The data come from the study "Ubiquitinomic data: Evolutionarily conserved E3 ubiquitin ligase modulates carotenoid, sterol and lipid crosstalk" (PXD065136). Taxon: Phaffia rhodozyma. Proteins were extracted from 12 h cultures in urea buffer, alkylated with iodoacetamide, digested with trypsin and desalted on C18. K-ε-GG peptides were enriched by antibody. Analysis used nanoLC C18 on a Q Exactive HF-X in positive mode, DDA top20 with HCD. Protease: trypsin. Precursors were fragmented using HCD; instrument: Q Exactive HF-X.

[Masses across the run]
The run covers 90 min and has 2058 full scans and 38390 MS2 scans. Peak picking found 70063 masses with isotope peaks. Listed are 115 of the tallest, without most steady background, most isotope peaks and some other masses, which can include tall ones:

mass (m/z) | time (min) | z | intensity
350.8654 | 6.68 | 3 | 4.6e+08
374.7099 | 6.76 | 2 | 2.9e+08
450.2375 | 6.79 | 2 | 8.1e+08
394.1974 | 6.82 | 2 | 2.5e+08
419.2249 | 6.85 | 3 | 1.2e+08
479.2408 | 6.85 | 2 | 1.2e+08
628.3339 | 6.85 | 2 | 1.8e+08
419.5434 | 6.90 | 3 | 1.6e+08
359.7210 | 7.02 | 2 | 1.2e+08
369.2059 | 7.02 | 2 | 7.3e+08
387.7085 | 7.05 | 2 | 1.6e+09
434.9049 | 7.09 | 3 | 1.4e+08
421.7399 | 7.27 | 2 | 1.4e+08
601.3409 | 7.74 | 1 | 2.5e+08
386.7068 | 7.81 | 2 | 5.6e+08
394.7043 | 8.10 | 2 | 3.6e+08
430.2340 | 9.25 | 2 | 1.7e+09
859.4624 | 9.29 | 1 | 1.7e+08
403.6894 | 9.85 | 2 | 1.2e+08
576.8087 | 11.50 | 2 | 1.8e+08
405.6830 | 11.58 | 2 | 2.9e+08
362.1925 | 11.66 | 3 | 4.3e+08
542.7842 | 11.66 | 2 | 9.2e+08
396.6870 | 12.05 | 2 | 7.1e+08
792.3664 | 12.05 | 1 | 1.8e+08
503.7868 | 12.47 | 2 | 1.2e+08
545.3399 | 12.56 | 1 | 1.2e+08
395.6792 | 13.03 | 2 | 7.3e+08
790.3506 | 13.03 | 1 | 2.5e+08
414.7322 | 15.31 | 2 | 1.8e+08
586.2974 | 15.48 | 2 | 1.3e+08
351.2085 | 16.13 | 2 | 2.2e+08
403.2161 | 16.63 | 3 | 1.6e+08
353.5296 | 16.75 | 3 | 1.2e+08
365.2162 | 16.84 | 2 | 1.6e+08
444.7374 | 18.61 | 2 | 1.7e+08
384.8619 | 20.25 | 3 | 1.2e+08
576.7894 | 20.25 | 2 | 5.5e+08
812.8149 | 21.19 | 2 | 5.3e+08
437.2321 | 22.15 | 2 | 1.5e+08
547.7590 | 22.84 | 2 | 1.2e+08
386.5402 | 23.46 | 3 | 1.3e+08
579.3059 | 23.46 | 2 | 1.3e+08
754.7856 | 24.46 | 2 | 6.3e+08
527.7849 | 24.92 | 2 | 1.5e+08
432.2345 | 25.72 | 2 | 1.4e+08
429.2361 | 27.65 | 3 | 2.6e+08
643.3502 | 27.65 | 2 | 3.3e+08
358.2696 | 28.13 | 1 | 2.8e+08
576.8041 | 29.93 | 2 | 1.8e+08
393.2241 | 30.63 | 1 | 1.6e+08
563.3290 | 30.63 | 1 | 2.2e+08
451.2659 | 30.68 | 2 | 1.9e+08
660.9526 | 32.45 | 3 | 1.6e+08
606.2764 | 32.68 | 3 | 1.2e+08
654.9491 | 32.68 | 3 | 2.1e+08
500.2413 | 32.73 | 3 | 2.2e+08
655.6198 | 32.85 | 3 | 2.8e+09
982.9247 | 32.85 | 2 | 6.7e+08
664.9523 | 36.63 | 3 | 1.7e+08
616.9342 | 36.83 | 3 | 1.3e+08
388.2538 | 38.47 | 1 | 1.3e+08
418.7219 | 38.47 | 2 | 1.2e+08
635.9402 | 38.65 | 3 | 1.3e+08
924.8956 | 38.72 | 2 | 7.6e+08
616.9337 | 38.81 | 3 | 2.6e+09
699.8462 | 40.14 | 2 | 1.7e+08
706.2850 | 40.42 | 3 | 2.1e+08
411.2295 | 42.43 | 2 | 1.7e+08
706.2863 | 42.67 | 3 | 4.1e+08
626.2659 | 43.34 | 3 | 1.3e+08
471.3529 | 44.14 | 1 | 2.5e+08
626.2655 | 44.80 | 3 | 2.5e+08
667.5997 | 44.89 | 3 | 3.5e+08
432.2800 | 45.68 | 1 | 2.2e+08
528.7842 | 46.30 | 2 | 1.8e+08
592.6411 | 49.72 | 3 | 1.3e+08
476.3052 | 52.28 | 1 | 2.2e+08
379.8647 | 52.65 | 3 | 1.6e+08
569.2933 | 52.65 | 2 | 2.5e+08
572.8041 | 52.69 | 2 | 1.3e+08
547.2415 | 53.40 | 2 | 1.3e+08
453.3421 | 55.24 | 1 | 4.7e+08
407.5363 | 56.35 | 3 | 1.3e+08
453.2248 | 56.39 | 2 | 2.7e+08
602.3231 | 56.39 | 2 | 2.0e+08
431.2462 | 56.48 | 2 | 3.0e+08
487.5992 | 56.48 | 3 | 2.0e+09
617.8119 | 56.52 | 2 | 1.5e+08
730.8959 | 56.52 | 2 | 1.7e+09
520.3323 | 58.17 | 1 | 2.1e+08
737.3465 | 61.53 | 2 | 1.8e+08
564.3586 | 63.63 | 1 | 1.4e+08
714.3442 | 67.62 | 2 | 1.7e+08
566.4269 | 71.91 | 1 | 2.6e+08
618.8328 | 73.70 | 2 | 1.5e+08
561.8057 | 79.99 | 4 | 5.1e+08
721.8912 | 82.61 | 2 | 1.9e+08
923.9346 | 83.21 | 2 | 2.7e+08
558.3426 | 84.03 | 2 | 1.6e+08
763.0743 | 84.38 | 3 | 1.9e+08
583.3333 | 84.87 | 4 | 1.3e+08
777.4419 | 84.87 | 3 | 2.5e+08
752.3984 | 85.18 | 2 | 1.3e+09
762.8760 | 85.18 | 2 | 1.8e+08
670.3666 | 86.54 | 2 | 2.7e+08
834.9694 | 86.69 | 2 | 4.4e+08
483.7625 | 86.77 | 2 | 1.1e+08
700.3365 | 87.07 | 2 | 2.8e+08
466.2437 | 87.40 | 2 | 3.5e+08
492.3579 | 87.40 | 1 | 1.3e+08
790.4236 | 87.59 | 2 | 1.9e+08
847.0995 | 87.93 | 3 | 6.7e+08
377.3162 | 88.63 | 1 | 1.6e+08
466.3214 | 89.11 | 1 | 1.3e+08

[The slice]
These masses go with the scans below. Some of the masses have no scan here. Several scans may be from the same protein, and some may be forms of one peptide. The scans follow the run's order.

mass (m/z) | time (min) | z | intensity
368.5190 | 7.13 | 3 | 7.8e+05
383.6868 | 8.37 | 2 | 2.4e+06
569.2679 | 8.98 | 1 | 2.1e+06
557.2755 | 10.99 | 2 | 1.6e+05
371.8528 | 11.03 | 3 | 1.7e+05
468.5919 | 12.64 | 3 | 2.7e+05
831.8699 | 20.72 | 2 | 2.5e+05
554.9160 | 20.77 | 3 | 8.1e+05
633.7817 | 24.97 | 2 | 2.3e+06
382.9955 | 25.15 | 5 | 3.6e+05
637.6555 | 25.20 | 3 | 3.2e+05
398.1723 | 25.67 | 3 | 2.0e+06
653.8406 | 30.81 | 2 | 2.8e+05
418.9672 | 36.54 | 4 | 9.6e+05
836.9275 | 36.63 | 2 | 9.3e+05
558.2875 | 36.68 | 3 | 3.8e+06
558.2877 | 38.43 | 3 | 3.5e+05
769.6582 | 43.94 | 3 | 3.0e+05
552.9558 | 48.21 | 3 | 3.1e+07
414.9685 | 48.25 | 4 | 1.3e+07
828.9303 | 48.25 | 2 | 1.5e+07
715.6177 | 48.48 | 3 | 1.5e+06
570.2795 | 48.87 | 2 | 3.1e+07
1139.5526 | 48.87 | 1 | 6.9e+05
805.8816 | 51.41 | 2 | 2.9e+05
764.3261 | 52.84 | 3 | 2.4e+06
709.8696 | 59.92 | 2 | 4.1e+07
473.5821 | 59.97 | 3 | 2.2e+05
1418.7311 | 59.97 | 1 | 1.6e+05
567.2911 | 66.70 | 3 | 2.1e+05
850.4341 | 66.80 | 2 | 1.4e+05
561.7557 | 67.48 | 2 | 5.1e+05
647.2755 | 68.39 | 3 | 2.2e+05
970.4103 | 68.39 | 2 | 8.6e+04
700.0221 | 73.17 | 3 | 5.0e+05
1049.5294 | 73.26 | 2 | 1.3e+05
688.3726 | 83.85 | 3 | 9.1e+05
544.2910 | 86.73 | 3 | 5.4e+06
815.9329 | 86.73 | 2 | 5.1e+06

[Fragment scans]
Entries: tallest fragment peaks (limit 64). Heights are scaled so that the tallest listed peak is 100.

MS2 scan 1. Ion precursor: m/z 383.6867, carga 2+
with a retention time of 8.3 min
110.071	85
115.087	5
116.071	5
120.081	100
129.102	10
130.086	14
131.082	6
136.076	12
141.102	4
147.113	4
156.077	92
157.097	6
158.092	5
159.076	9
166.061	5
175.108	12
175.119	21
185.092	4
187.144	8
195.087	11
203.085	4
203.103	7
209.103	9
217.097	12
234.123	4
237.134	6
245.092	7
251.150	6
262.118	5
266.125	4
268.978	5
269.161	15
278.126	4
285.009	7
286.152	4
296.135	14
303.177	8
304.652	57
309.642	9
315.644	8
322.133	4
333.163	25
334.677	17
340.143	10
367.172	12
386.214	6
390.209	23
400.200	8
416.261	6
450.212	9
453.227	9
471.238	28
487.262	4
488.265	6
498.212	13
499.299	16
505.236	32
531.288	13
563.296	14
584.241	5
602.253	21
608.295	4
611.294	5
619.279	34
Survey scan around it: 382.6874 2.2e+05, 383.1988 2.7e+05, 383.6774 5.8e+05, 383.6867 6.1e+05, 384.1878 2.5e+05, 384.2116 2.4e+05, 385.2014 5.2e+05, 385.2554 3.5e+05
Labelled peaks: 156.08 is y1 +H | 269.16 is y2 +L | 400.20 is y3 +M | 471.24 is y4 +A | 608.30 is y5 +H | 304.65 is y5^2 | 333.16 is y6^2 +G | 159.08 is b2 +TG | 296.14 is b3 +H | 367.17 is b4 +A | 498.21 is b5 +M | 611.29 is b6 +L | 251.15 is y2-18 | 453.23 is y4-18 | 278.13 is b3-18 | 131.08 is a2 | 195.09 is internal GH | 203.09 is internal AM | 209.10 is internal HA | 266.13 is internal GHA | 340.14 is internal HAM | 110.07 is imm(H)
Top candidate: TGHAMLH (prob. 99%)

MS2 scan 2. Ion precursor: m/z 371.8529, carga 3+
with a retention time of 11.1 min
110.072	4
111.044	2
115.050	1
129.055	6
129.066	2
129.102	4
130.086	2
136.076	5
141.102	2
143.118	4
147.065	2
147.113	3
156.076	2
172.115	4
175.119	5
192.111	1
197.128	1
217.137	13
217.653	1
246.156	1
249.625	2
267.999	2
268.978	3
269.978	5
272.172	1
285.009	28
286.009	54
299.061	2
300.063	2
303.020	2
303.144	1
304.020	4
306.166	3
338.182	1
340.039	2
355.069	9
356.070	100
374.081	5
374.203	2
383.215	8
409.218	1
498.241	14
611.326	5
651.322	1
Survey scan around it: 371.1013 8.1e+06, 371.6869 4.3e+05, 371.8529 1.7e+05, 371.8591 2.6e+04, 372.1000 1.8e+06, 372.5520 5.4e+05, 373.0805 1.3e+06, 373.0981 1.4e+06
Labelled peaks: 175.12 is y1 +R | 338.18 is y2 +Y | 409.22 is y3 +A | 651.32 is y6 +GGQ | 136.08 is imm(Y)
Top candidate: YGK[GG]GGQAYR (prob. 90%)

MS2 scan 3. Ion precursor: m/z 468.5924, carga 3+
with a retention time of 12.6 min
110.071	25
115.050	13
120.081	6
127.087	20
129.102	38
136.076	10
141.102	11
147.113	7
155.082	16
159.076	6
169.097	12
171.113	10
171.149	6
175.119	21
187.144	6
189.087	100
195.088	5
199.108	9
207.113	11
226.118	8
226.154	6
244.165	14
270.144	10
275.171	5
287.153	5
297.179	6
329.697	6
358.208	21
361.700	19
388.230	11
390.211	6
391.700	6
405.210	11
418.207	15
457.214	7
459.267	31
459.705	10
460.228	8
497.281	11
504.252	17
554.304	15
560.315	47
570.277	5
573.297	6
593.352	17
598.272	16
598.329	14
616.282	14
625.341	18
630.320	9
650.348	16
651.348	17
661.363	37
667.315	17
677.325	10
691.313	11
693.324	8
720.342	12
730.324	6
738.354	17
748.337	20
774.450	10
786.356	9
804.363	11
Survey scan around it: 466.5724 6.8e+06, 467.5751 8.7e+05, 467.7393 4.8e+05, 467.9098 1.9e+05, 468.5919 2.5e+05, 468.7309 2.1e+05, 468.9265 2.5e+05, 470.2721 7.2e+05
Labelled peaks: 175.12 is y1 +R | 388.23 is y3 +NV | 459.27 is y4 +A | 560.32 is y5 +T | 661.36 is y6 +T | 774.45 is y7 +L | 630.32 is b5 | 199.11 is b2-17
Top candidate: KSDGK[GG]LTTANVR (prob. 95%)
Likely co-fragmented peptide: TPAYGGSGAR, 2+, precursor 468.73. Ions: 270.14 is b3 | 390.21 is y4 | 504.25 is y6 | 667.32 is y7 | 738.35 is y8

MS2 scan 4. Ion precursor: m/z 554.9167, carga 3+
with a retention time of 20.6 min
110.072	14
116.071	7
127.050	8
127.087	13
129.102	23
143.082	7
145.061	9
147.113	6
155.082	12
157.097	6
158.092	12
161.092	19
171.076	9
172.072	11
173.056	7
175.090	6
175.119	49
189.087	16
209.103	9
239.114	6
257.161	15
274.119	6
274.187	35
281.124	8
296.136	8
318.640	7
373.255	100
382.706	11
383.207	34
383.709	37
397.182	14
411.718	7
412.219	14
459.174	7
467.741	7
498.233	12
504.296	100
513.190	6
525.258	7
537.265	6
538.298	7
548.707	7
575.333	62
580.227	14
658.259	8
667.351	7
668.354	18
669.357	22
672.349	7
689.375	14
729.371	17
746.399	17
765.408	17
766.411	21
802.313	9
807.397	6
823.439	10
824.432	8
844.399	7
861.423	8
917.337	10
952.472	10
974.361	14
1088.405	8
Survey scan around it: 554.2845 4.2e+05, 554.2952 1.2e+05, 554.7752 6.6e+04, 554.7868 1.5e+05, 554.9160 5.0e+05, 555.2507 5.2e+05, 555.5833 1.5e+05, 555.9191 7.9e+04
Labelled peaks: 175.12 is y1 +R | 274.19 is y2 +V | 373.26 is y3 +V | 504.30 is y4 +M | 575.33 is y5 +A | 689.38 is y6 +N | 746.40 is y7 +G | 861.42 is y8 +D | 189.09 is b2 +TS | 397.18 is b4 +AH | 498.23 is b5 +T | 658.26 is b6 +C[Carbamidomethyl] | 802.31 is b8 +SG | 917.34 is b9 +D | 459.17 is b9^2 | 974.36 is b10 +G | 1088.41 is b11 +N | 580.23 is b12^2 +A | 158.09 is y1-17 | 257.16 is y2-17 | 672.35 is y6-17 | 729.37 is y7-17 | 844.40 is y8-17 | 171.08 is b2-18 | 161.09 is a2 | 127.05 is internal SG-18 | 145.06 is internal SG | 172.07 is internal GN | 173.06 is internal GD | 209.10 is internal AH | 239.11 is internal HT | 296.14 is internal SAH | 110.07 is imm(H)
Top candidate: TSAHTC[Carbamidomethyl]SGDGNAMVVR (prob. 99%)

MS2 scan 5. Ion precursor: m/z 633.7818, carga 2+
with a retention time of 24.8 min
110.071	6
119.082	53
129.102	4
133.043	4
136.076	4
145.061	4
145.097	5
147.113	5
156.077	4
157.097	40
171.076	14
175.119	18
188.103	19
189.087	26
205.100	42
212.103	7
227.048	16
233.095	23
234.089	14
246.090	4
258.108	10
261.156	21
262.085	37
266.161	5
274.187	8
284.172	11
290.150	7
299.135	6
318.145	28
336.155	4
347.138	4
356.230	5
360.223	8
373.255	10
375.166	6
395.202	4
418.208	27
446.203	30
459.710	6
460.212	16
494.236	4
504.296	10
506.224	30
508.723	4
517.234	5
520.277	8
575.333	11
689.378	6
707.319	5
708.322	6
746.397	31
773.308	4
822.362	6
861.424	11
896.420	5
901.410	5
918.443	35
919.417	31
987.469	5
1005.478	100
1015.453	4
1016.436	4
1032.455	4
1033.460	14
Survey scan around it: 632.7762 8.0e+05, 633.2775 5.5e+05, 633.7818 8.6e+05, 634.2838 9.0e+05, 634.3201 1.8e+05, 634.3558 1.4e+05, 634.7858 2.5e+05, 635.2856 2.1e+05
Relative to scan 4, the neutral mass is about 396.18 Da lighter. Recurring here: scan 4's y1, y2, y3, y4, y5, y6, y7 and y8. Moved by the same mass: that scan's b6 to 262.09 (b2 here).
Labelled peaks: 175.12 is y1 +R | 274.19 is y2 +V | 373.26 is y3 +V | 504.30 is y4 +M | 575.33 is y5 +A | 689.38 is y6 +N | 746.40 is y7 +G | 861.42 is y8 +D | 918.44 is y9 +G | 1005.48 is y10 +S | 262.09 is b2 +TC[Carbamidomethyl] | 356.23 is y3-17 | 987.47 is y10-18 | 494.24 is y10-18^2 | 234.09 is a2 | 133.04 is imm(C(cam))
Top candidate: TC[Carbamidomethyl]SGDGNAMVVR (prob. 99%)

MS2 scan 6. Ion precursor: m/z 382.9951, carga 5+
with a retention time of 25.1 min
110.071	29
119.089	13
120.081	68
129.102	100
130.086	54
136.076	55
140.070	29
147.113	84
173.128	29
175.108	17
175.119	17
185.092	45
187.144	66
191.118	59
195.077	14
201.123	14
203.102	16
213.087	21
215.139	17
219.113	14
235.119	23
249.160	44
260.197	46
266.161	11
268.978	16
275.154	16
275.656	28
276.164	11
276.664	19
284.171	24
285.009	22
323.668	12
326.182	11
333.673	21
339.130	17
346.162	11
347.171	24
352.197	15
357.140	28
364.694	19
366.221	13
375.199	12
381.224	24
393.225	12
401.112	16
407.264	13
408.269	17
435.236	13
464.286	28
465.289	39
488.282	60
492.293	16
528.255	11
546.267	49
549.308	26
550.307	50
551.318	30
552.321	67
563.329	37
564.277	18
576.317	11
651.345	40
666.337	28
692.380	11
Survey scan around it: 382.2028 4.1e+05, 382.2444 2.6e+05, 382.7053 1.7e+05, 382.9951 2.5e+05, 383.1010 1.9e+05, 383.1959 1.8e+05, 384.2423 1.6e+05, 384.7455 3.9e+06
Labelled peaks: 147.11 is y1 +K | 284.17 is y2 +H | 381.22 is y3 +P | 191.12 is y3^2 | 666.34 is y6 +PGM | 333.67 is y6^2 | 129.10 is y1-18 | 130.09 is y1-17 | 266.16 is y2-18 | 110.07 is imm(H)
Top candidate: AC[Carbamidomethyl]AHHIAENLKPGMPHK (prob. 90%)

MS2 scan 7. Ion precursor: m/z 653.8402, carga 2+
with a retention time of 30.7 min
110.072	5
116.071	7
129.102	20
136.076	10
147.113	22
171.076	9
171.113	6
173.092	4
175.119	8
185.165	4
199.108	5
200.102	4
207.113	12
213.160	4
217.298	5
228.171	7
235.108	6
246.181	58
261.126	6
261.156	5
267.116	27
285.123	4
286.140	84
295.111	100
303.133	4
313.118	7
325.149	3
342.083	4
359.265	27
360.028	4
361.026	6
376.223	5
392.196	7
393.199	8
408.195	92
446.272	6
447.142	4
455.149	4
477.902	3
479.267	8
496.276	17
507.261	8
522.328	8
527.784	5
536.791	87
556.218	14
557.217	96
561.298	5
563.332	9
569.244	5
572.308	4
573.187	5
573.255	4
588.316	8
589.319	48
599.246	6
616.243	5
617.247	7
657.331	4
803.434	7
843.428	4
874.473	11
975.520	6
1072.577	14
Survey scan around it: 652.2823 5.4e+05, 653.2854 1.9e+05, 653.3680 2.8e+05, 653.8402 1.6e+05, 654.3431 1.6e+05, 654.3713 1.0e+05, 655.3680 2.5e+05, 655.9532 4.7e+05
Labelled peaks: 175.12 is y1 +R | 446.27 is y4 +LAS | 561.30 is y5 +D | 803.43 is y6 +K[GG] | 874.47 is y7 +A | 975.52 is y8 +T | 1072.58 is y9 +P | 536.79 is y9^2 | 572.31 is y10^2 +A | 235.11 is b2 +YA | 527.78 is y9-18^2 | 207.11 is a2 | 136.08 is imm(Y)
Top candidate: YAPTAK[GG]DLASR (prob. 99%)

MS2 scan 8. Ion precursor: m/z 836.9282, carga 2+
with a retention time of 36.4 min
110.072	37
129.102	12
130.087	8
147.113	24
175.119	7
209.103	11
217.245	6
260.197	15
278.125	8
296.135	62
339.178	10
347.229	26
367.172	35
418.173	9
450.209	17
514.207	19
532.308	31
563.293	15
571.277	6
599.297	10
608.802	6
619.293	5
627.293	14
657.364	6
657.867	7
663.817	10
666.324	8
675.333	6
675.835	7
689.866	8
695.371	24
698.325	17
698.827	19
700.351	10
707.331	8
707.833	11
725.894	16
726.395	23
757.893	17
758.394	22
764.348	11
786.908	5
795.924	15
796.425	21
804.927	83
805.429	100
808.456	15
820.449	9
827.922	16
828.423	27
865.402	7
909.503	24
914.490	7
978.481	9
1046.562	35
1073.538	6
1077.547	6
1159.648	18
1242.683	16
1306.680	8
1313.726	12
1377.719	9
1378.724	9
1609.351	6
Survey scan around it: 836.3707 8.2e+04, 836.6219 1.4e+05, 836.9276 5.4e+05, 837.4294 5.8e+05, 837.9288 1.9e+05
Against scan 1, this peptide measures about 906.48 Da heavier. Shared peaks include that scan's b3 and b4. Moved by the same mass, divided by the ion's charge: that scan's y3 to 1306.68 (y11 here), y4 to 1377.72 (y12 here), y5^2 to 757.89 (y13^2 here).
Labelled peaks: 147.11 is y1 +K | 260.20 is y2 +L | 347.23 is y3 +S | 532.31 is y5 +GQ | 695.37 is y6 +Y | 808.46 is y7 +L | 909.50 is y8 +T | 1046.56 is y9 +H | 1159.65 is y10 +L | 1306.68 is y11 +M[Oxidation] | 1377.72 is y12 +A | 757.89 is y13^2 +H | 296.14 is b3 +TGH | 367.17 is b4 +A | 514.21 is b5 +M[Oxidation] | 627.29 is b6 +L | 764.35 is b7 +H | 865.40 is b8 +T | 978.48 is b9 +L | 571.28 is b10^2 +Y | 663.82 is b12^2 +GQ | 707.33 is b13^2 +S | 129.10 is y1-18 | 130.09 is y1-17 | 1242.68 is y11-64 | 1313.73 is y12-64 | 725.89 is y13-64^2 | 278.13 is b3-18 | 450.21 is b5-64 | 563.29 is b6-64 | 700.35 is b7-64 | 914.49 is b9-64 | 1077.55 is b10-64 | 698.33 is b13-18^2 | 339.18 is a4 | 599.30 is a6 | 804.93 is p-64^2 | 827.92 is p-18^2 | 209.10 is internal HA | 110.07 is imm(H) | 698.83 is b13-18^2 13C | 707.83 is b13^2 13C | 726.40 is y13-64^2 13C | 758.39 is y13^2 13C | 805.43 is p-64^2 13C | 828.42 is p-18^2 13C | 1378.72 is y12 13C
Top candidate: TGHAM[Oxidation]LHTLYGQSLK (prob. 99%)

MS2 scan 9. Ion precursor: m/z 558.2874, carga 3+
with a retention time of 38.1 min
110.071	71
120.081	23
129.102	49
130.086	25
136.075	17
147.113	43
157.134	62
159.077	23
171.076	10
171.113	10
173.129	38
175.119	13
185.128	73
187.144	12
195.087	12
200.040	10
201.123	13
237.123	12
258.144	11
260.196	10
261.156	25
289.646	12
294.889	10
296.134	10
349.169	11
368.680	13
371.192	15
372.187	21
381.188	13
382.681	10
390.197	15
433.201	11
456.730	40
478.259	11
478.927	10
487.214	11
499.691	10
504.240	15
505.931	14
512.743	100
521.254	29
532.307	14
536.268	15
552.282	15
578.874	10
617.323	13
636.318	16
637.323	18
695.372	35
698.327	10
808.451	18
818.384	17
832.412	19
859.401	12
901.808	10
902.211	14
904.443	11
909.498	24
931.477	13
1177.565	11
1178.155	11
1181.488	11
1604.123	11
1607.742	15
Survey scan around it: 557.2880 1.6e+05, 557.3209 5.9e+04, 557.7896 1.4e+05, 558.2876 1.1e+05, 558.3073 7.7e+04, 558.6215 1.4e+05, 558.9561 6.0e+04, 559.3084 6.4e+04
Same neutral mass as scan 8, at another charge, but 2 min later. Recurring here: that scan's b3, y1, y2, y5, y6, y7 and y8.
Labelled peaks: 147.11 is y1 +K | 260.20 is y2 +L | 532.31 is y5 +GQS | 695.37 is y6 +Y | 808.45 is y7 +L | 909.50 is y8 +T | 159.08 is b2 +TG | 296.13 is b3 +H | 382.68 is b7^2 | 433.20 is b8^2 +T | 129.10 is y1-18 | 130.09 is y1-17 | 258.14 is y5-17^2 | 698.33 is b13-18^2 | 552.28 is p-18^3 | 110.07 is imm(H) | 136.08 is imm(Y)
Top candidate: TGHAM[Oxidation]LHTLYGQSLK (prob. 99%)

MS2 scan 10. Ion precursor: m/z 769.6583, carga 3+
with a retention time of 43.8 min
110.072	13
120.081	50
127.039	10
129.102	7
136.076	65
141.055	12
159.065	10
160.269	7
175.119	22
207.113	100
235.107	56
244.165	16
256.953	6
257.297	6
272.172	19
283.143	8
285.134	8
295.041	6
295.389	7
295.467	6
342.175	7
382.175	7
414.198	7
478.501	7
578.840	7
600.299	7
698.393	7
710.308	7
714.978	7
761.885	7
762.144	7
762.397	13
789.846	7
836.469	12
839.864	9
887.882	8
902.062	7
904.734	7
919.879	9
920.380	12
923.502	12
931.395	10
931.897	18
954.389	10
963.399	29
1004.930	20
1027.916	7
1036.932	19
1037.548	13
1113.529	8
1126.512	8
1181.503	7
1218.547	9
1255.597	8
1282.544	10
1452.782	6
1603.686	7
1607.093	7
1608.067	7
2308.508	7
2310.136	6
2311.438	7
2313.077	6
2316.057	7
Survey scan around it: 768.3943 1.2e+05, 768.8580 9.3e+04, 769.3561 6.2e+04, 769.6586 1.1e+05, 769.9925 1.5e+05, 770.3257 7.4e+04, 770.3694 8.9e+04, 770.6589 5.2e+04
Labelled peaks: 175.12 is y1 +R | 762.40 is y7 | 1181.50 is y11 | 1282.54 is y12 +T | 710.31 is y13^2 +H | 839.86 is y16^2 +TSA | 919.88 is y17^2 +C[Carbamidomethyl] | 963.40 is y18^2 +S | 1036.93 is y19^2 +F | 235.11 is b2 +AY | 382.18 is b3 +F | 698.39 is y7-64 | 1218.55 is y12-64 | 887.88 is y17-64^2 | 931.40 is y18-64^2 | 954.39 is y18-18^2 | 1004.93 is y19-64^2 | 1027.92 is y19-18^2 | 207.11 is a2 | 110.07 is imm(H) | 120.08 is imm(F) | 136.08 is imm(Y) | 920.38 is y17^2 13C | 931.90 is y18-64^2 13C
Top candidate: AYFSC[Carbamidomethyl]TSAHTC[Carbamidomethyl]SGDGNAM[Oxidation]VVR (prob. 90%)

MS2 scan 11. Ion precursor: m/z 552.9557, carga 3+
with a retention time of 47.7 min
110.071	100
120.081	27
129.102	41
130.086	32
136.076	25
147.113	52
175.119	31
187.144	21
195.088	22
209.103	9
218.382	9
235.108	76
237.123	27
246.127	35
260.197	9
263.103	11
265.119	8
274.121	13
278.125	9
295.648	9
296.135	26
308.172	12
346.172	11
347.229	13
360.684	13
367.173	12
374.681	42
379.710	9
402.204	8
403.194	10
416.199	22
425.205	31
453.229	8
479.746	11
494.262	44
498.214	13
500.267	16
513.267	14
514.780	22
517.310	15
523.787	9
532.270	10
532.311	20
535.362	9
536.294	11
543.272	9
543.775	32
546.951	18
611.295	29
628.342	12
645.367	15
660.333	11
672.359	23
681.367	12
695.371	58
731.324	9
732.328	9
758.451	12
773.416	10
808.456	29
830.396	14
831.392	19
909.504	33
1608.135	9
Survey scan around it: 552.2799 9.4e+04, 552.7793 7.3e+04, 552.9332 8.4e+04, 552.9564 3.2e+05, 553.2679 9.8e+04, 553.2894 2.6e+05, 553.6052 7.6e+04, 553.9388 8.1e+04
Compared with scan 9, this peptide measures about 16.00 Da lighter. The peaks in common include scan 9's b3, y1, y2, y5, y6, y7 and y8. Moved by the same mass, divided by the ion's charge: scan 9's b7^2 to 374.68, b8^2 to 425.21.
Labelled peaks: 147.11 is y1 +K | 260.20 is y2 +L | 347.23 is y3 +S | 532.31 is y5 +GQ | 695.37 is y6 +Y | 808.46 is y7 +L | 909.50 is y8 +T | 523.79 is y9^2 +H | 681.37 is y12^2 +AML | 500.27 is y13^3 +H | 296.14 is b3 +TGH | 367.17 is b4 +A | 498.21 is b5 +M | 611.30 is b6 +L | 374.68 is b7^2 +H | 425.21 is b8^2 +T | 129.10 is y1-18 | 130.09 is y1-17 | 514.78 is y9-18^2 | 672.36 is y12-18^2 | 278.13 is b3-18 | 831.39 is b8-18 | 416.20 is b8-18^2 | 546.95 is p-18^3 | 195.09 is internal GH | 209.10 is internal HA | 453.23 is internal HAML | 110.07 is imm(H) | 136.08 is imm(Y)
Top candidate: TGHAMLHTLYGQSLK (prob. 99%)

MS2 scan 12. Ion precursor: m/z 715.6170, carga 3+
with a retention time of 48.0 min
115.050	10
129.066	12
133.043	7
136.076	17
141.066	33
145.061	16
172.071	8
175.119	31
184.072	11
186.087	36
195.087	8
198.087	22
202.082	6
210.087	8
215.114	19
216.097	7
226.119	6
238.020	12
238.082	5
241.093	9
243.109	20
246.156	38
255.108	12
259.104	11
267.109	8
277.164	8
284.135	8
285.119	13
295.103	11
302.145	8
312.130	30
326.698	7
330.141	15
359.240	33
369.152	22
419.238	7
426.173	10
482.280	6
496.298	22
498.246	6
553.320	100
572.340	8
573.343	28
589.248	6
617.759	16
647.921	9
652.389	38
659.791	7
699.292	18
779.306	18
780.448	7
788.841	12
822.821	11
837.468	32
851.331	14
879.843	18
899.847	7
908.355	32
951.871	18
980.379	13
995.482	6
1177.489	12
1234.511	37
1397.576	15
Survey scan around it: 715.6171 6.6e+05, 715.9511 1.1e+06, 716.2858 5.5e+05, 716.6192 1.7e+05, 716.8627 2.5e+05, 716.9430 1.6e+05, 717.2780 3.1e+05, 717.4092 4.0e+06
Labelled peaks: none
Top candidate: not identified

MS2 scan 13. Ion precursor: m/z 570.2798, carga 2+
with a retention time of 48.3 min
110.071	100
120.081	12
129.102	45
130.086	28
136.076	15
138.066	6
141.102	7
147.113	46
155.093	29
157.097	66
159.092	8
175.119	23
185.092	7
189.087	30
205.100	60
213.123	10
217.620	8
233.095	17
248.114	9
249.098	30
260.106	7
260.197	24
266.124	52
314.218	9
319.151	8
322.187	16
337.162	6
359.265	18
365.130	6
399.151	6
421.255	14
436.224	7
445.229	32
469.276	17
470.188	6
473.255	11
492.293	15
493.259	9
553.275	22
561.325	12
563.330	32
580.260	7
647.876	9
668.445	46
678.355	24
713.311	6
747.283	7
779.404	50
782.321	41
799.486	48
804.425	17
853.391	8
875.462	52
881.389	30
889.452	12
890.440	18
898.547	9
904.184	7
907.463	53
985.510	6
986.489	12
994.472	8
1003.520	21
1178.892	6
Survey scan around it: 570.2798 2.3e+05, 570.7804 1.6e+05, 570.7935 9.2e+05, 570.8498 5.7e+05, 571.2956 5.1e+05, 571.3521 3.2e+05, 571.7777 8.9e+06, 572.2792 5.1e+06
Labelled peaks: 175.12 is y1 +R | 322.19 is y2 +F | 421.26 is y3 +V | 492.29 is y4 +A | 563.33 is y5 +A | 678.36 is y6 +D | 779.40 is y7 +T | 907.46 is y8 +Q | 233.10 is b2 +TM | 889.45 is y8-18 | 890.44 is y8-17 | 445.23 is y8-18^2 | 205.10 is a2 | 120.08 is imm(F)
Top candidate: TMQTDAAVFR (prob. 99%)
Likely co-fragmented peptide: HQAGWSDVLK, 2+, precursor 570.79. Ions: 147.11 is y1 | 260.20 is y2 | 266.12 is b2 | 337.16 is b3 | 359.27 is y3 | 561.33 is y5 | 580.26 is b5 | 782.32 is b7 | 804.43 is y7 | 875.46 is y8 | 881.39 is b8 | 994.47 is b9 | 1003.52 is y9

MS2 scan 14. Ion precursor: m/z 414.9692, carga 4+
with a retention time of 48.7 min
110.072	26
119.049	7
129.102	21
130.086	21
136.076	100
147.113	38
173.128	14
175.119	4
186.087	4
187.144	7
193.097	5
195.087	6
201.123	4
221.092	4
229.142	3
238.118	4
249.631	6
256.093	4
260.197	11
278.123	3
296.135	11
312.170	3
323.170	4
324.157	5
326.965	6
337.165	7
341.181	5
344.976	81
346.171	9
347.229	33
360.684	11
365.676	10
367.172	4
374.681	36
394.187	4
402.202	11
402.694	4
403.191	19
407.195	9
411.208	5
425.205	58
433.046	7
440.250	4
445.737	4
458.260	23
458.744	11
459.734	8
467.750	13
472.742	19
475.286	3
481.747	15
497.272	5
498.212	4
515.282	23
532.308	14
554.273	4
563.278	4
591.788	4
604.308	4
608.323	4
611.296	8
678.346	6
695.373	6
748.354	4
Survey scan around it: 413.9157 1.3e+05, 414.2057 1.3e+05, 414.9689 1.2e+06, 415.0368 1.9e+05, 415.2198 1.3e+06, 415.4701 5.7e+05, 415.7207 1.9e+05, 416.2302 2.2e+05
Same neutral mass as scan 11, at another charge. Recurring here: scan 11's b6, b7^2, b8^2, y1, y2, y3, y5 and y6.
Labelled peaks: 147.11 is y1 +K | 260.20 is y2 +L | 347.23 is y3 +S | 475.29 is y4 +Q | 532.31 is y5 +G | 695.37 is y6 +Y | 296.14 is b3 +TGH | 367.17 is b4 +A | 498.21 is b5 +M | 611.30 is b6 +L | 748.35 is b7 +H | 374.68 is b7^2 | 425.21 is b8^2 +T | 481.75 is b9^2 +L | 563.28 is b10^2 +Y | 591.79 is b11^2 +G | 129.10 is y1-18 | 130.09 is y1-17 | 458.26 is y4-17 | 229.14 is y4-18^2 | 515.28 is y5-17 | 678.35 is y6-17 | 278.12 is b3-18 | 365.68 is b7-18^2 | 472.74 is b9-18^2 | 554.27 is b10-18^2 | 173.13 is internal SL-28 | 186.09 is internal GQ | 193.10 is internal YG-28 | 195.09 is internal GH | 201.12 is internal SL | 221.09 is internal YG | 110.07 is imm(H) | 136.08 is imm(Y)
Top candidate: TGHAMLHTLYGQSLK (prob. 99%)

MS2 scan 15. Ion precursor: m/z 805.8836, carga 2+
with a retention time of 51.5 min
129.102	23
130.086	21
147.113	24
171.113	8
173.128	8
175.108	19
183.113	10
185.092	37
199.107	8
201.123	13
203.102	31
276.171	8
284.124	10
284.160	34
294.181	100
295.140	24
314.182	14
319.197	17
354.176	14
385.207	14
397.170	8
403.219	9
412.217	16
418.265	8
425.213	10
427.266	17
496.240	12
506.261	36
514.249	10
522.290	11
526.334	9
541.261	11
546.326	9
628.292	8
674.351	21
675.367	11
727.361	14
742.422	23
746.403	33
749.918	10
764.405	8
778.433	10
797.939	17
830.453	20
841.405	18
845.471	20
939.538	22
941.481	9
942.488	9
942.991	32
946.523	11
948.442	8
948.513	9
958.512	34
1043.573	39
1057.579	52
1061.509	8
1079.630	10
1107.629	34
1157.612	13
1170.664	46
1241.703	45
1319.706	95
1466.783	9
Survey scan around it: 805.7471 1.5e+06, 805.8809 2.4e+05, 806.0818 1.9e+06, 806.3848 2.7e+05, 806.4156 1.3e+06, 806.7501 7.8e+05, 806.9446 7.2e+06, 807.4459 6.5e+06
Labelled peaks: 147.11 is y1 +K | 948.44 is y9 | 1061.51 is y10 +L | 129.10 is y1-18 | 130.09 is y1-17
Top candidate: YTGEVLTVDEAGNDK (prob. 60%)
Likely co-fragmented peptide: TTVTEPADKESVNPTVAEQVTAK, 3+, precursor 805.75. Ions: 203.10 is b2 | 319.20 is y3 | 403.22 is b4 | 418.27 is y4 | 546.33 is y5 | 675.37 is y6 | 746.40 is y7 | 845.47 is y8 | 946.52 is y9 | 1043.57 is y10 | 1157.61 is y11

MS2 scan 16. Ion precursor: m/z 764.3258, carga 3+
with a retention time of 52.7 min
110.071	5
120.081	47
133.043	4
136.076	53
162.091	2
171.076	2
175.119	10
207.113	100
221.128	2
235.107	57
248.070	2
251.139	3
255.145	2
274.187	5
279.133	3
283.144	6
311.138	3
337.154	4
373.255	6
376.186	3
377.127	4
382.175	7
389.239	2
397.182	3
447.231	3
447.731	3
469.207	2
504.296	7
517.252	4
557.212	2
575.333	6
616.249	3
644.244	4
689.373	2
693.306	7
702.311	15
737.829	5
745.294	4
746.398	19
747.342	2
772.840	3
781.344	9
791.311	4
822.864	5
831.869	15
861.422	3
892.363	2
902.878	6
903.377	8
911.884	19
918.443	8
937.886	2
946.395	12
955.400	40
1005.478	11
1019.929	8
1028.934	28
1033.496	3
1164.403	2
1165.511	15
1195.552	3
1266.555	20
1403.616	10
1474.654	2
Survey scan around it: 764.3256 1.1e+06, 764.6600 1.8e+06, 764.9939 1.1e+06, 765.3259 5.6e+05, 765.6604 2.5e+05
Compared with scan 10, this peptide measures about 16.00 Da lighter. Recurring here: scan 10's b2, b3 and y1. Moved by the same mass, divided by the ion's charge: scan 10's y7 to 746.40, y11 to 1165.51, y12 to 1266.56, y13^2 to 702.31, y16^2 to 831.87.
Labelled peaks: 175.12 is y1 +R | 274.19 is y2 +V | 373.26 is y3 +V | 504.30 is y4 +M | 575.33 is y5 +A | 689.37 is y6 +N | 746.40 is y7 +G | 861.42 is y8 +D | 918.44 is y9 +G | 1005.48 is y10 +S | 1165.51 is y11 +C[Carbamidomethyl] | 1266.56 is y12 +T | 1403.62 is y13 +H | 702.31 is y13^2 | 1474.65 is y14 +A | 737.83 is y14^2 | 781.34 is y15^2 +S | 831.87 is y16^2 +T | 911.88 is y17^2 +C[Carbamidomethyl] | 955.40 is y18^2 +S | 1028.93 is y19^2 +F | 235.11 is b2 +AY | 382.18 is b3 +F | 469.21 is b4 +S | 693.31 is y13-18^2 | 822.86 is y16-18^2 | 902.88 is y17-18^2 | 903.38 is y17-17^2 | 946.40 is y18-18^2 | 1019.93 is y19-18^2 | 207.11 is a2 | 248.07 is internal SC[Carbamidomethyl] | 283.14 is internal YF-28 | 311.14 is internal YF | 397.18 is internal TSAH | 110.07 is imm(H) | 120.08 is imm(F) | 133.04 is imm(C(cam)) | 136.08 is imm(Y)
Top candidate: AYFSC[Carbamidomethyl]TSAHTC[Carbamidomethyl]SGDGNAMVVR (prob. 99%)

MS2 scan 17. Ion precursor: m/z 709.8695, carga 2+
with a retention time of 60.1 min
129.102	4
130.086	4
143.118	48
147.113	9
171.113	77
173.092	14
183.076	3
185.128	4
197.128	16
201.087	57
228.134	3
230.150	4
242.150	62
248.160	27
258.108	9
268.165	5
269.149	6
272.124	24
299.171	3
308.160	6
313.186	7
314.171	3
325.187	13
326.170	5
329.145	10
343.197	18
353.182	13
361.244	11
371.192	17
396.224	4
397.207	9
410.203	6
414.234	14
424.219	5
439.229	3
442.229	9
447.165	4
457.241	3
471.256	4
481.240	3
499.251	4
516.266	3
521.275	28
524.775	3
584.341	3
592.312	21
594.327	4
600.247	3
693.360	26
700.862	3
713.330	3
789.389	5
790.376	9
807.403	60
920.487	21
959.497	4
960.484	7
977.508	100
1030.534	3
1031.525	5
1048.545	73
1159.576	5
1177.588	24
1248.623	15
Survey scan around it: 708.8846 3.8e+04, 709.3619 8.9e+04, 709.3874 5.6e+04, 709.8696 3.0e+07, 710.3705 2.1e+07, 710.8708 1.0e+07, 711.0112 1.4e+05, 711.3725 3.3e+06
Labelled peaks: 147.11 is y1 +K | 248.16 is y2 +T | 361.24 is y3 +I | 521.28 is y4 +C[Carbamidomethyl] | 592.31 is y5 +A | 693.36 is y6 +T | 807.40 is y7 +N | 920.49 is y8 +L | 977.51 is y9 +G | 1048.55 is y10 +A | 524.78 is y10^2 | 1177.59 is y11 +E | 1248.62 is y12 +A | 171.11 is b2 +GL | 242.15 is b3 +A | 371.19 is b4 +E | 442.23 is b5 +A | 499.25 is b6 +G | 129.10 is y1-18 | 130.09 is y1-17 | 230.15 is y2-18 | 789.39 is y7-18 | 790.38 is y7-17 | 959.50 is y9-18 | 960.48 is y9-17 | 1030.53 is y10-18 | 1031.53 is y10-17 | 516.27 is y10-17^2 | 1159.58 is y11-18 | 353.18 is b4-18 | 424.22 is b5-18 | 481.24 is b6-18 | 594.33 is b7-18 | 143.12 is a2 | 343.20 is a4 | 414.23 is a5 | 471.26 is a6 | 700.86 is p-18^2 | 173.09 is internal TA | 183.08 is internal AE-18 | 185.13 is internal LA | 201.09 is internal AE | 228.13 is internal LN | 258.11 is internal EAG | 272.12 is internal AEA | 314.17 is internal LAE | 329.15 is internal AEAG | 447.17 is internal NTAC[Carbamidomethyl]
Top candidate: GLAEAGLNTAC[Carbamidomethyl]ITK (prob. 99%)

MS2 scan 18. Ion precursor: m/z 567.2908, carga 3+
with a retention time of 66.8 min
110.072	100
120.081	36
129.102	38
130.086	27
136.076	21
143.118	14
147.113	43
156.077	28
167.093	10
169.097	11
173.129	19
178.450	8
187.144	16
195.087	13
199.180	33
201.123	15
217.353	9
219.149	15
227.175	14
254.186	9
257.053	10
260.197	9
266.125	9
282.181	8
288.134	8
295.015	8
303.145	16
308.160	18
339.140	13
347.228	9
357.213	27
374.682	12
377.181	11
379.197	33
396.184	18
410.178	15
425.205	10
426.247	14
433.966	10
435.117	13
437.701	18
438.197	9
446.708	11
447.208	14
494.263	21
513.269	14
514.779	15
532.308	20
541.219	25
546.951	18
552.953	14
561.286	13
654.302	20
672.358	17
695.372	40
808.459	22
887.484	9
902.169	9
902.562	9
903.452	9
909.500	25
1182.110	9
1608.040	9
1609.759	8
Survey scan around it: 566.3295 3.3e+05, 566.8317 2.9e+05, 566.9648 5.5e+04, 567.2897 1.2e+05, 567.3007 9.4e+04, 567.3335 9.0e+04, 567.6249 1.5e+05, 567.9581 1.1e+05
Relative to scan 14, the neutral mass is about 43.00 Da heavier. Recurring here: scan 14's y1, y2, y3, y5 and y6. Moved by the same mass, divided by the ion's charge: that scan's b3 to 339.14, b4 to 410.18, b5 to 541.22, b6 to 654.30, b7^2 to 396.18.
Labelled peaks: 147.11 is y1 +K | 260.20 is y2 +L | 347.23 is y3 +S | 532.31 is y5 +GQ | 695.37 is y6 +Y | 808.46 is y7 +L | 909.50 is y8 +T | 339.14 is b3 +[Carbamyl]-TGH | 410.18 is b4 +A | 541.22 is b5 +M | 654.30 is b6 +L | 396.18 is b7^2 +H | 446.71 is b8^2 +T | 129.10 is y1-18 | 130.09 is y1-17 | 514.78 is y9-18^2 | 672.36 is y12-18^2 | 437.70 is b8-18^2 | 561.29 is p-18^3 | 167.09 is internal GH-28 | 173.13 is internal SL-28 | 195.09 is internal GH | 201.12 is internal SL | 266.13 is internal GHA | 110.07 is imm(H) | 136.08 is imm(Y)
Top candidate: [Carbamyl]-TGHAMLHTLYGQSLK (prob. 85%)

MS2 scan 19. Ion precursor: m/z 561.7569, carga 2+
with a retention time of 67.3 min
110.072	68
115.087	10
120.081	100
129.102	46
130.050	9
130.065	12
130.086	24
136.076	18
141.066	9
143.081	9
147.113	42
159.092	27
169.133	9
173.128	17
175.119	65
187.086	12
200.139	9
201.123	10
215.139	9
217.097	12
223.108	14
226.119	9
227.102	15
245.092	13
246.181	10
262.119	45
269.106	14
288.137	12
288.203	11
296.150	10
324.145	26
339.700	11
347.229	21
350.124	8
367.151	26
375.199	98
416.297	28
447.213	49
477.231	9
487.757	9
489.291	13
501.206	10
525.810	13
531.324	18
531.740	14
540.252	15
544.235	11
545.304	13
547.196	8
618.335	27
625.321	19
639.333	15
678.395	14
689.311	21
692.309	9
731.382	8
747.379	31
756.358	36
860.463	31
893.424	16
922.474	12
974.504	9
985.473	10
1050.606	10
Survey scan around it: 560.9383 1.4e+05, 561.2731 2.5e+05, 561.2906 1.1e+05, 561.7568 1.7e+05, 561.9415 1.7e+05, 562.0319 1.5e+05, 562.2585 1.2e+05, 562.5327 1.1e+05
Labelled peaks: 147.11 is y1 +K | 246.18 is y2 +V | 347.23 is y3 +T | 625.32 is y5 +YD | 756.36 is y6 +M | 893.42 is y7 +H | 447.21 is y7^2 | 367.15 is b2 +[Carbamyl]-WH | 129.10 is y1-18 | 130.09 is y1-17 | 547.20 is internal HMYD | 110.07 is imm(H) | 136.08 is imm(Y) | 159.09 is imm(W)
Top candidate: [Carbamyl]-WHMYDTVK (prob. 90%)

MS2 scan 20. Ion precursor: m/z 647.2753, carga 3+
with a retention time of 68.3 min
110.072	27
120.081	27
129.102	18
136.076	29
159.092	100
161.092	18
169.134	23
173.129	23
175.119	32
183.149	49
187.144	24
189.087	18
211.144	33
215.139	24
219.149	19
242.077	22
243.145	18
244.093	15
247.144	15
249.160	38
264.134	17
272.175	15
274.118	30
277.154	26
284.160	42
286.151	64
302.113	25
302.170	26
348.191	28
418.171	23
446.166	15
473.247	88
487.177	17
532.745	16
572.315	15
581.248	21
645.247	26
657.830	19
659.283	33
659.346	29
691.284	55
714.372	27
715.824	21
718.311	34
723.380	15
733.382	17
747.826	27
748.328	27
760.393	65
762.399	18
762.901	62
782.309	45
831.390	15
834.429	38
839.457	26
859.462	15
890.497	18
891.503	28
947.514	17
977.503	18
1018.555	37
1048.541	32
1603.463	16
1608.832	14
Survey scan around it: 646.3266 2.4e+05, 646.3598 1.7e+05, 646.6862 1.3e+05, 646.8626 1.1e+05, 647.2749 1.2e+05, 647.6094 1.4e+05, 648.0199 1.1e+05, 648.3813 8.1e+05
Labelled peaks: 175.12 is y1 +R | 645.25 is y4 +YM[Oxidation]C[Carbamidomethyl] | 782.31 is y5 +H | 691.28 is y11^2 | 747.83 is y12^2 +L | 446.17 is b4 | 581.25 is y4-64 | 718.31 is y5-64 | 831.39 is y6-64 | 659.28 is y11-64^2 | 715.82 is y12-64^2 | 242.08 is b3-18 | 418.17 is a4 | 110.07 is imm(H) | 136.08 is imm(Y) | 159.09 is imm(W) | 748.33 is y12^2 13C
Top candidate: GSDWLGDQDAIHYM[Oxidation]C[Carbamidomethyl]R (prob. 90%)
Likely co-fragmented peptide: YLALTGETITGR, 2+, precursor 647.86. Ions: 277.15 is b2 | 348.19 is b3 | 733.38 is y7 | 834.43 is y8 | 947.51 is y9 | 1018.56 is y10

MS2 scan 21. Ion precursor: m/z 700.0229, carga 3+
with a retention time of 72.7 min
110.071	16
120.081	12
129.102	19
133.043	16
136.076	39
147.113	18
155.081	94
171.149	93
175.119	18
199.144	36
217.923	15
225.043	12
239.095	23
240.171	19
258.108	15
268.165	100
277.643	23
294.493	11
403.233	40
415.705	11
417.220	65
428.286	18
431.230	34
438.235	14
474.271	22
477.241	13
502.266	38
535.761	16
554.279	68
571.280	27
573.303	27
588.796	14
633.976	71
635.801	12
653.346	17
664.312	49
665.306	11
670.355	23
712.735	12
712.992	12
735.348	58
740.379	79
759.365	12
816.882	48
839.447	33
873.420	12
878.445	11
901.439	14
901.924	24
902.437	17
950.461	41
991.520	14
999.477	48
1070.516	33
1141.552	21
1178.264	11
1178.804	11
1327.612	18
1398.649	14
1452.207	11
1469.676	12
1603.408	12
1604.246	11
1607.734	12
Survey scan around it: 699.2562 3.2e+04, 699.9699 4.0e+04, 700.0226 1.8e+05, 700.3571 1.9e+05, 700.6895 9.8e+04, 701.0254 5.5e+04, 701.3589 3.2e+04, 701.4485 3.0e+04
Labelled peaks: 175.12 is y1 +R | 417.22 is y4 +GAN | 554.28 is y5 +H | 277.64 is y5^2 | 653.35 is y6 +V | 740.38 is y7 +S | 839.45 is y8 +V | 999.48 is y9 +C[Carbamidomethyl] | 1070.52 is y10 +A | 535.76 is y10^2 | 1141.55 is y11 +A | 571.28 is y11^2 | 635.80 is y12^2 +E | 1327.61 is y13 +G | 664.31 is y13^2 | 1398.65 is y14 +A | 735.35 is y15^2 +A | 816.88 is y16^2 +Y | 873.42 is y17^2 +L | 950.46 is y19^2 +PG | 633.98 is y19^3 | 199.14 is b2 +VV | 171.15 is a2 | 155.08 is internal PG | 258.11 is internal AGE | 268.17 is internal PGL | 431.23 is internal PGLY | 502.27 is internal PGLYA | 573.30 is internal PGLYAA | 110.07 is imm(H) | 133.04 is imm(C(cam)) | 136.08 is imm(Y)
Top candidate: VVPGLYAAGEAAC[Carbamidomethyl]VSVHGANR (prob. 99%)

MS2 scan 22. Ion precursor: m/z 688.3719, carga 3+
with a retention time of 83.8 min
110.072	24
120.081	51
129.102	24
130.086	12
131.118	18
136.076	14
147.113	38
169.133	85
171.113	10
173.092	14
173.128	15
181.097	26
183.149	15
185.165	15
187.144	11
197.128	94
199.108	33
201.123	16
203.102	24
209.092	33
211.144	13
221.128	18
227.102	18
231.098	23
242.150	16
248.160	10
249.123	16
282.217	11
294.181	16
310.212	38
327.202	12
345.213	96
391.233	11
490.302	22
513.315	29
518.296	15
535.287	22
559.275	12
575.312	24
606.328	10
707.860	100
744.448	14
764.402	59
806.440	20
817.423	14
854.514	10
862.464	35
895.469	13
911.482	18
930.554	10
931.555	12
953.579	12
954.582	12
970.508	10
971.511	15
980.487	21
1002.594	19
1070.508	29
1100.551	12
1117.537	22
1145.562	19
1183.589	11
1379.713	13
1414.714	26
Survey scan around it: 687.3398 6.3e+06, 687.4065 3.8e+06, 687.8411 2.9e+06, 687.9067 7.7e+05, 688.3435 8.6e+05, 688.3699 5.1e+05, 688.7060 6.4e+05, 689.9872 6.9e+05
Labelled peaks: 147.11 is y1 +K | 248.16 is y2 +T | 345.21 is y3 +P | 817.42 is y8 | 980.49 is y9 +Y | 1117.54 is y10 +H | 559.28 is y10^2 | 1414.71 is y13 +PTV | 707.86 is y13^2 | 764.40 is y14^2 +L | 862.46 is y16^2 +PV | 575.31 is y16^3 | 227.10 is b2 +EP | 129.10 is y1-18 | 130.09 is y1-17 | 327.20 is y3-18 | 209.09 is b2-18 | 518.30 is b5-18 | 199.11 is a2 | 310.21 is internal IPV | 110.07 is imm(H) | 136.08 is imm(Y)
Top candidate: EPIPVLPTVHYNMGGIPTK (prob. 99%)

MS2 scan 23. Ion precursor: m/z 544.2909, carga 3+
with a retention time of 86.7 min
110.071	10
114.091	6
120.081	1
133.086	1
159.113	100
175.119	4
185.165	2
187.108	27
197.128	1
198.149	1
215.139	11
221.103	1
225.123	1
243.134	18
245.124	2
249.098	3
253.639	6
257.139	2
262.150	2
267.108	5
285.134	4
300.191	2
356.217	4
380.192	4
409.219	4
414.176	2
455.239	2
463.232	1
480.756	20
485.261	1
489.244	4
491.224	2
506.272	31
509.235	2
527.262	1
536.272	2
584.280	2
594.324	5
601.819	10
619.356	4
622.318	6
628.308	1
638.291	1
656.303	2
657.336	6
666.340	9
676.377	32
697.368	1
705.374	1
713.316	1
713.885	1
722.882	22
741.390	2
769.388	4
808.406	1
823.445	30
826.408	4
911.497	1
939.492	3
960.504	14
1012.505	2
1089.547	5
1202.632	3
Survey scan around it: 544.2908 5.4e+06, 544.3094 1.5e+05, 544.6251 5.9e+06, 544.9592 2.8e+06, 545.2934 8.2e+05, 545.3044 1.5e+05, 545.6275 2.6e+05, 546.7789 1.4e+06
Labelled peaks: 175.12 is y1 +R | 262.15 is y2 +S | 409.22 is y3 +F | 506.27 is y4 +P | 253.64 is y4^2 | 619.36 is y5 +L | 676.38 is y6 +G | 823.45 is y7 +F | 960.50 is y8 +H | 480.76 is y8^2 | 1089.55 is y9 +E | 1202.63 is y10 +L | 601.82 is y10^2 | 666.34 is y11^2 +E | 722.88 is y12^2 +L | 187.11 is b2 +SV | 300.19 is b3 +L | 1012.51 is b9 | 245.12 is y2-17 | 489.24 is y4-17 | 536.27 is y9-18^2 | 657.34 is y11-18^2 | 159.11 is a2 | 215.14 is internal LE-28 | 225.12 is internal LE-18 | 243.13 is internal LE | 249.10 is internal EH-18 | 257.14 is internal HF-28 | 267.11 is internal EH | 285.13 is internal HF | 356.22 is internal LEL | 380.19 is internal LEH | 414.18 is internal EHF | 455.24 is internal HFGL | 485.26 is internal LELE | 509.24 is internal ELEH | 527.26 is internal LEHF | 110.07 is imm(H) | 120.08 is imm(F)
Top candidate: SVLELEHFGLPFSR (prob. 99%)

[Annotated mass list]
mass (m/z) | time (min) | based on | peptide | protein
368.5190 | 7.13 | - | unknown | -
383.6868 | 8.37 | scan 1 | TGHAMLH | Succinate dehydrogenase [ubiquinone] flavoprotein subunit, mitochondrial (A0A0F7SV99)
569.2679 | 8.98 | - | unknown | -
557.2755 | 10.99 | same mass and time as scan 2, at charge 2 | YGK[GG]GGQAYR | Succinate dehydrogenase [ubiquinone] flavoprotein subunit, mitochondrial (A0A0F7SV99)
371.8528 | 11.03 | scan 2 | YGK[GG]GGQAYR | Succinate dehydrogenase [ubiquinone] flavoprotein subunit, mitochondrial (A0A0F7SV99)
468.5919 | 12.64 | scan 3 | KSDGK[GG]LTTANVR | Succinate dehydrogenase [ubiquinone] flavoprotein subunit, mitochondrial (A0A0F7SV99)
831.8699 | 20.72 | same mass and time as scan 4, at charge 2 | TSAHTC[Carbamidomethyl]SGDGNAMVVR | Succinate dehydrogenase [ubiquinone] flavoprotein subunit, mitochondrial (A0A0F7SV99)
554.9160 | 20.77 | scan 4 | TSAHTC[Carbamidomethyl]SGDGNAMVVR | Succinate dehydrogenase [ubiquinone] flavoprotein subunit, mitochondrial (A0A0F7SV99)
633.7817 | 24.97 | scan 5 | TC[Carbamidomethyl]SGDGNAMVVR | Succinate dehydrogenase [ubiquinone] flavoprotein subunit, mitochondrial (A0A0F7SV99)
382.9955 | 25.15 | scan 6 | AC[Carbamidomethyl]AHHIAENLKPGMPHK | Succinate dehydrogenase [ubiquinone] flavoprotein subunit, mitochondrial (A0A0F7SV99)
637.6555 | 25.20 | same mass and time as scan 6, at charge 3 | AC[Carbamidomethyl]AHHIAENLKPGMPHK | Succinate dehydrogenase [ubiquinone] flavoprotein subunit, mitochondrial (A0A0F7SV99)
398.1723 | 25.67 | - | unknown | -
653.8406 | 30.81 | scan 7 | YAPTAK[GG]DLASR | Succinate dehydrogenase [ubiquinone] flavoprotein subunit, mitochondrial (A0A0F7SV99)
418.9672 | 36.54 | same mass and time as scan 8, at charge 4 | TGHAM[Oxidation]LHTLYGQSLK | Succinate dehydrogenase [ubiquinone] flavoprotein subunit, mitochondrial (A0A0F7SV99)
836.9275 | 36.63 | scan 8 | TGHAM[Oxidation]LHTLYGQSLK | Succinate dehydrogenase [ubiquinone] flavoprotein subunit, mitochondrial (A0A0F7SV99)
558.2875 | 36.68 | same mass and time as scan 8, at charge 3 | TGHAM[Oxidation]LHTLYGQSLK | Succinate dehydrogenase [ubiquinone] flavoprotein subunit, mitochondrial (A0A0F7SV99)
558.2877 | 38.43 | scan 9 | TGHAM[Oxidation]LHTLYGQSLK | Succinate dehydrogenase [ubiquinone] flavoprotein subunit, mitochondrial (A0A0F7SV99)
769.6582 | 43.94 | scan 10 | AYFSC[Carbamidomethyl]TSAHTC[Carbamidomethyl]SGDGNAM[Oxidation]VVR | Succinate dehydrogenase [ubiquinone] flavoprotein subunit, mitochondrial (A0A0F7SV99)
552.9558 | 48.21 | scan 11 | TGHAMLHTLYGQSLK | Succinate dehydrogenase [ubiquinone] flavoprotein subunit, mitochondrial (A0A0F7SV99)
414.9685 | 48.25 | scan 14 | TGHAMLHTLYGQSLK | Succinate dehydrogenase [ubiquinone] flavoprotein subunit, mitochondrial (A0A0F7SV99)
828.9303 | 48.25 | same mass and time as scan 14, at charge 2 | TGHAMLHTLYGQSLK | Succinate dehydrogenase [ubiquinone] flavoprotein subunit, mitochondrial (A0A0F7SV99)
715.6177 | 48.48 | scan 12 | unknown | -
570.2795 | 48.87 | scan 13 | TMQTDAAVFR | Succinate dehydrogenase [ubiquinone] flavoprotein subunit, mitochondrial (A0A0F7SV99)
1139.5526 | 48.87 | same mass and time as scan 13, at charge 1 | TMQTDAAVFR | Succinate dehydrogenase [ubiquinone] flavoprotein subunit, mitochondrial (A0A0F7SV99)
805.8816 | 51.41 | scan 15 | YTGEVLTVDEAGNDK (uncertain) | Succinate dehydrogenase [ubiquinone] flavoprotein subunit, mitochondrial (A0A0F7SV99), if the peptide is right
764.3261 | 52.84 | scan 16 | AYFSC[Carbamidomethyl]TSAHTC[Carbamidomethyl]SGDGNAMVVR | Succinate dehydrogenase [ubiquinone] flavoprotein subunit, mitochondrial (A0A0F7SV99)
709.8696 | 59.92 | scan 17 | GLAEAGLNTAC[Carbamidomethyl]ITK | Succinate dehydrogenase [ubiquinone] flavoprotein subunit, mitochondrial (A0A0F7SV99)
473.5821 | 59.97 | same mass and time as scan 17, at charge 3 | GLAEAGLNTAC[Carbamidomethyl]ITK | Succinate dehydrogenase [ubiquinone] flavoprotein subunit, mitochondrial (A0A0F7SV99)
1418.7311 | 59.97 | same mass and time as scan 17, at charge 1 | GLAEAGLNTAC[Carbamidomethyl]ITK | Succinate dehydrogenase [ubiquinone] flavoprotein subunit, mitochondrial (A0A0F7SV99)
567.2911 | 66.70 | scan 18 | [Carbamyl]-TGHAMLHTLYGQSLK | Succinate dehydrogenase [ubiquinone] flavoprotein subunit, mitochondrial (A0A0F7SV99)
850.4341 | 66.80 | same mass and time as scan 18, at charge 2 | [Carbamyl]-TGHAMLHTLYGQSLK | Succinate dehydrogenase [ubiquinone] flavoprotein subunit, mitochondrial (A0A0F7SV99)
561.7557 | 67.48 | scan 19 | [Carbamyl]-WHMYDTVK | Succinate dehydrogenase [ubiquinone] flavoprotein subunit, mitochondrial (A0A0F7SV99)
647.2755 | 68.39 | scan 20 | GSDWLGDQDAIHYM[Oxidation]C[Carbamidomethyl]R | Succinate dehydrogenase [ubiquinone] flavoprotein subunit, mitochondrial (A0A0F7SV99)
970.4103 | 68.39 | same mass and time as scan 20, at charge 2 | GSDWLGDQDAIHYM[Oxidation]C[Carbamidomethyl]R | Succinate dehydrogenase [ubiquinone] flavoprotein subunit, mitochondrial (A0A0F7SV99)
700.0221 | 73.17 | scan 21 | VVPGLYAAGEAAC[Carbamidomethyl]VSVHGANR | Succinate dehydrogenase [ubiquinone] flavoprotein subunit, mitochondrial (A0A0F7SV99)
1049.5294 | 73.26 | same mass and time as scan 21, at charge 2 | VVPGLYAAGEAAC[Carbamidomethyl]VSVHGANR | Succinate dehydrogenase [ubiquinone] flavoprotein subunit, mitochondrial (A0A0F7SV99)
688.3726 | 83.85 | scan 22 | EPIPVLPTVHYNMGGIPTK | Succinate dehydrogenase [ubiquinone] flavoprotein subunit, mitochondrial (A0A0F7SV99)
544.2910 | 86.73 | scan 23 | SVLELEHFGLPFSR | Succinate dehydrogenase [ubiquinone] flavoprotein subunit, mitochondrial (A0A0F7SV99)
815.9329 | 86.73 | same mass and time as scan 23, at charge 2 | SVLELEHFGLPFSR | Succinate dehydrogenase [ubiquinone] flavoprotein subunit, mitochondrial (A0A0F7SV99)

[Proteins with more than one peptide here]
- Scans 1, 2, 3, 4, 5, 6, 7, 8, 9, 10, 11, 13, 14, 16, 17, 18, 19, 20, 21, 22 and 23: 16 peptides of Succinate dehydrogenase [ubiquinone] flavoprotein subunit, mitochondrial (A0A0F7SV99, Phaffia rhodozyma). These scans cover residues 69-82, 111-134, 139-152, 170-178, 186-200, 253-273, 321-331, 389-407, 423-443, 458-474, 493-504 and 510-519 of its 639 residues. Scan 15 may belong here too.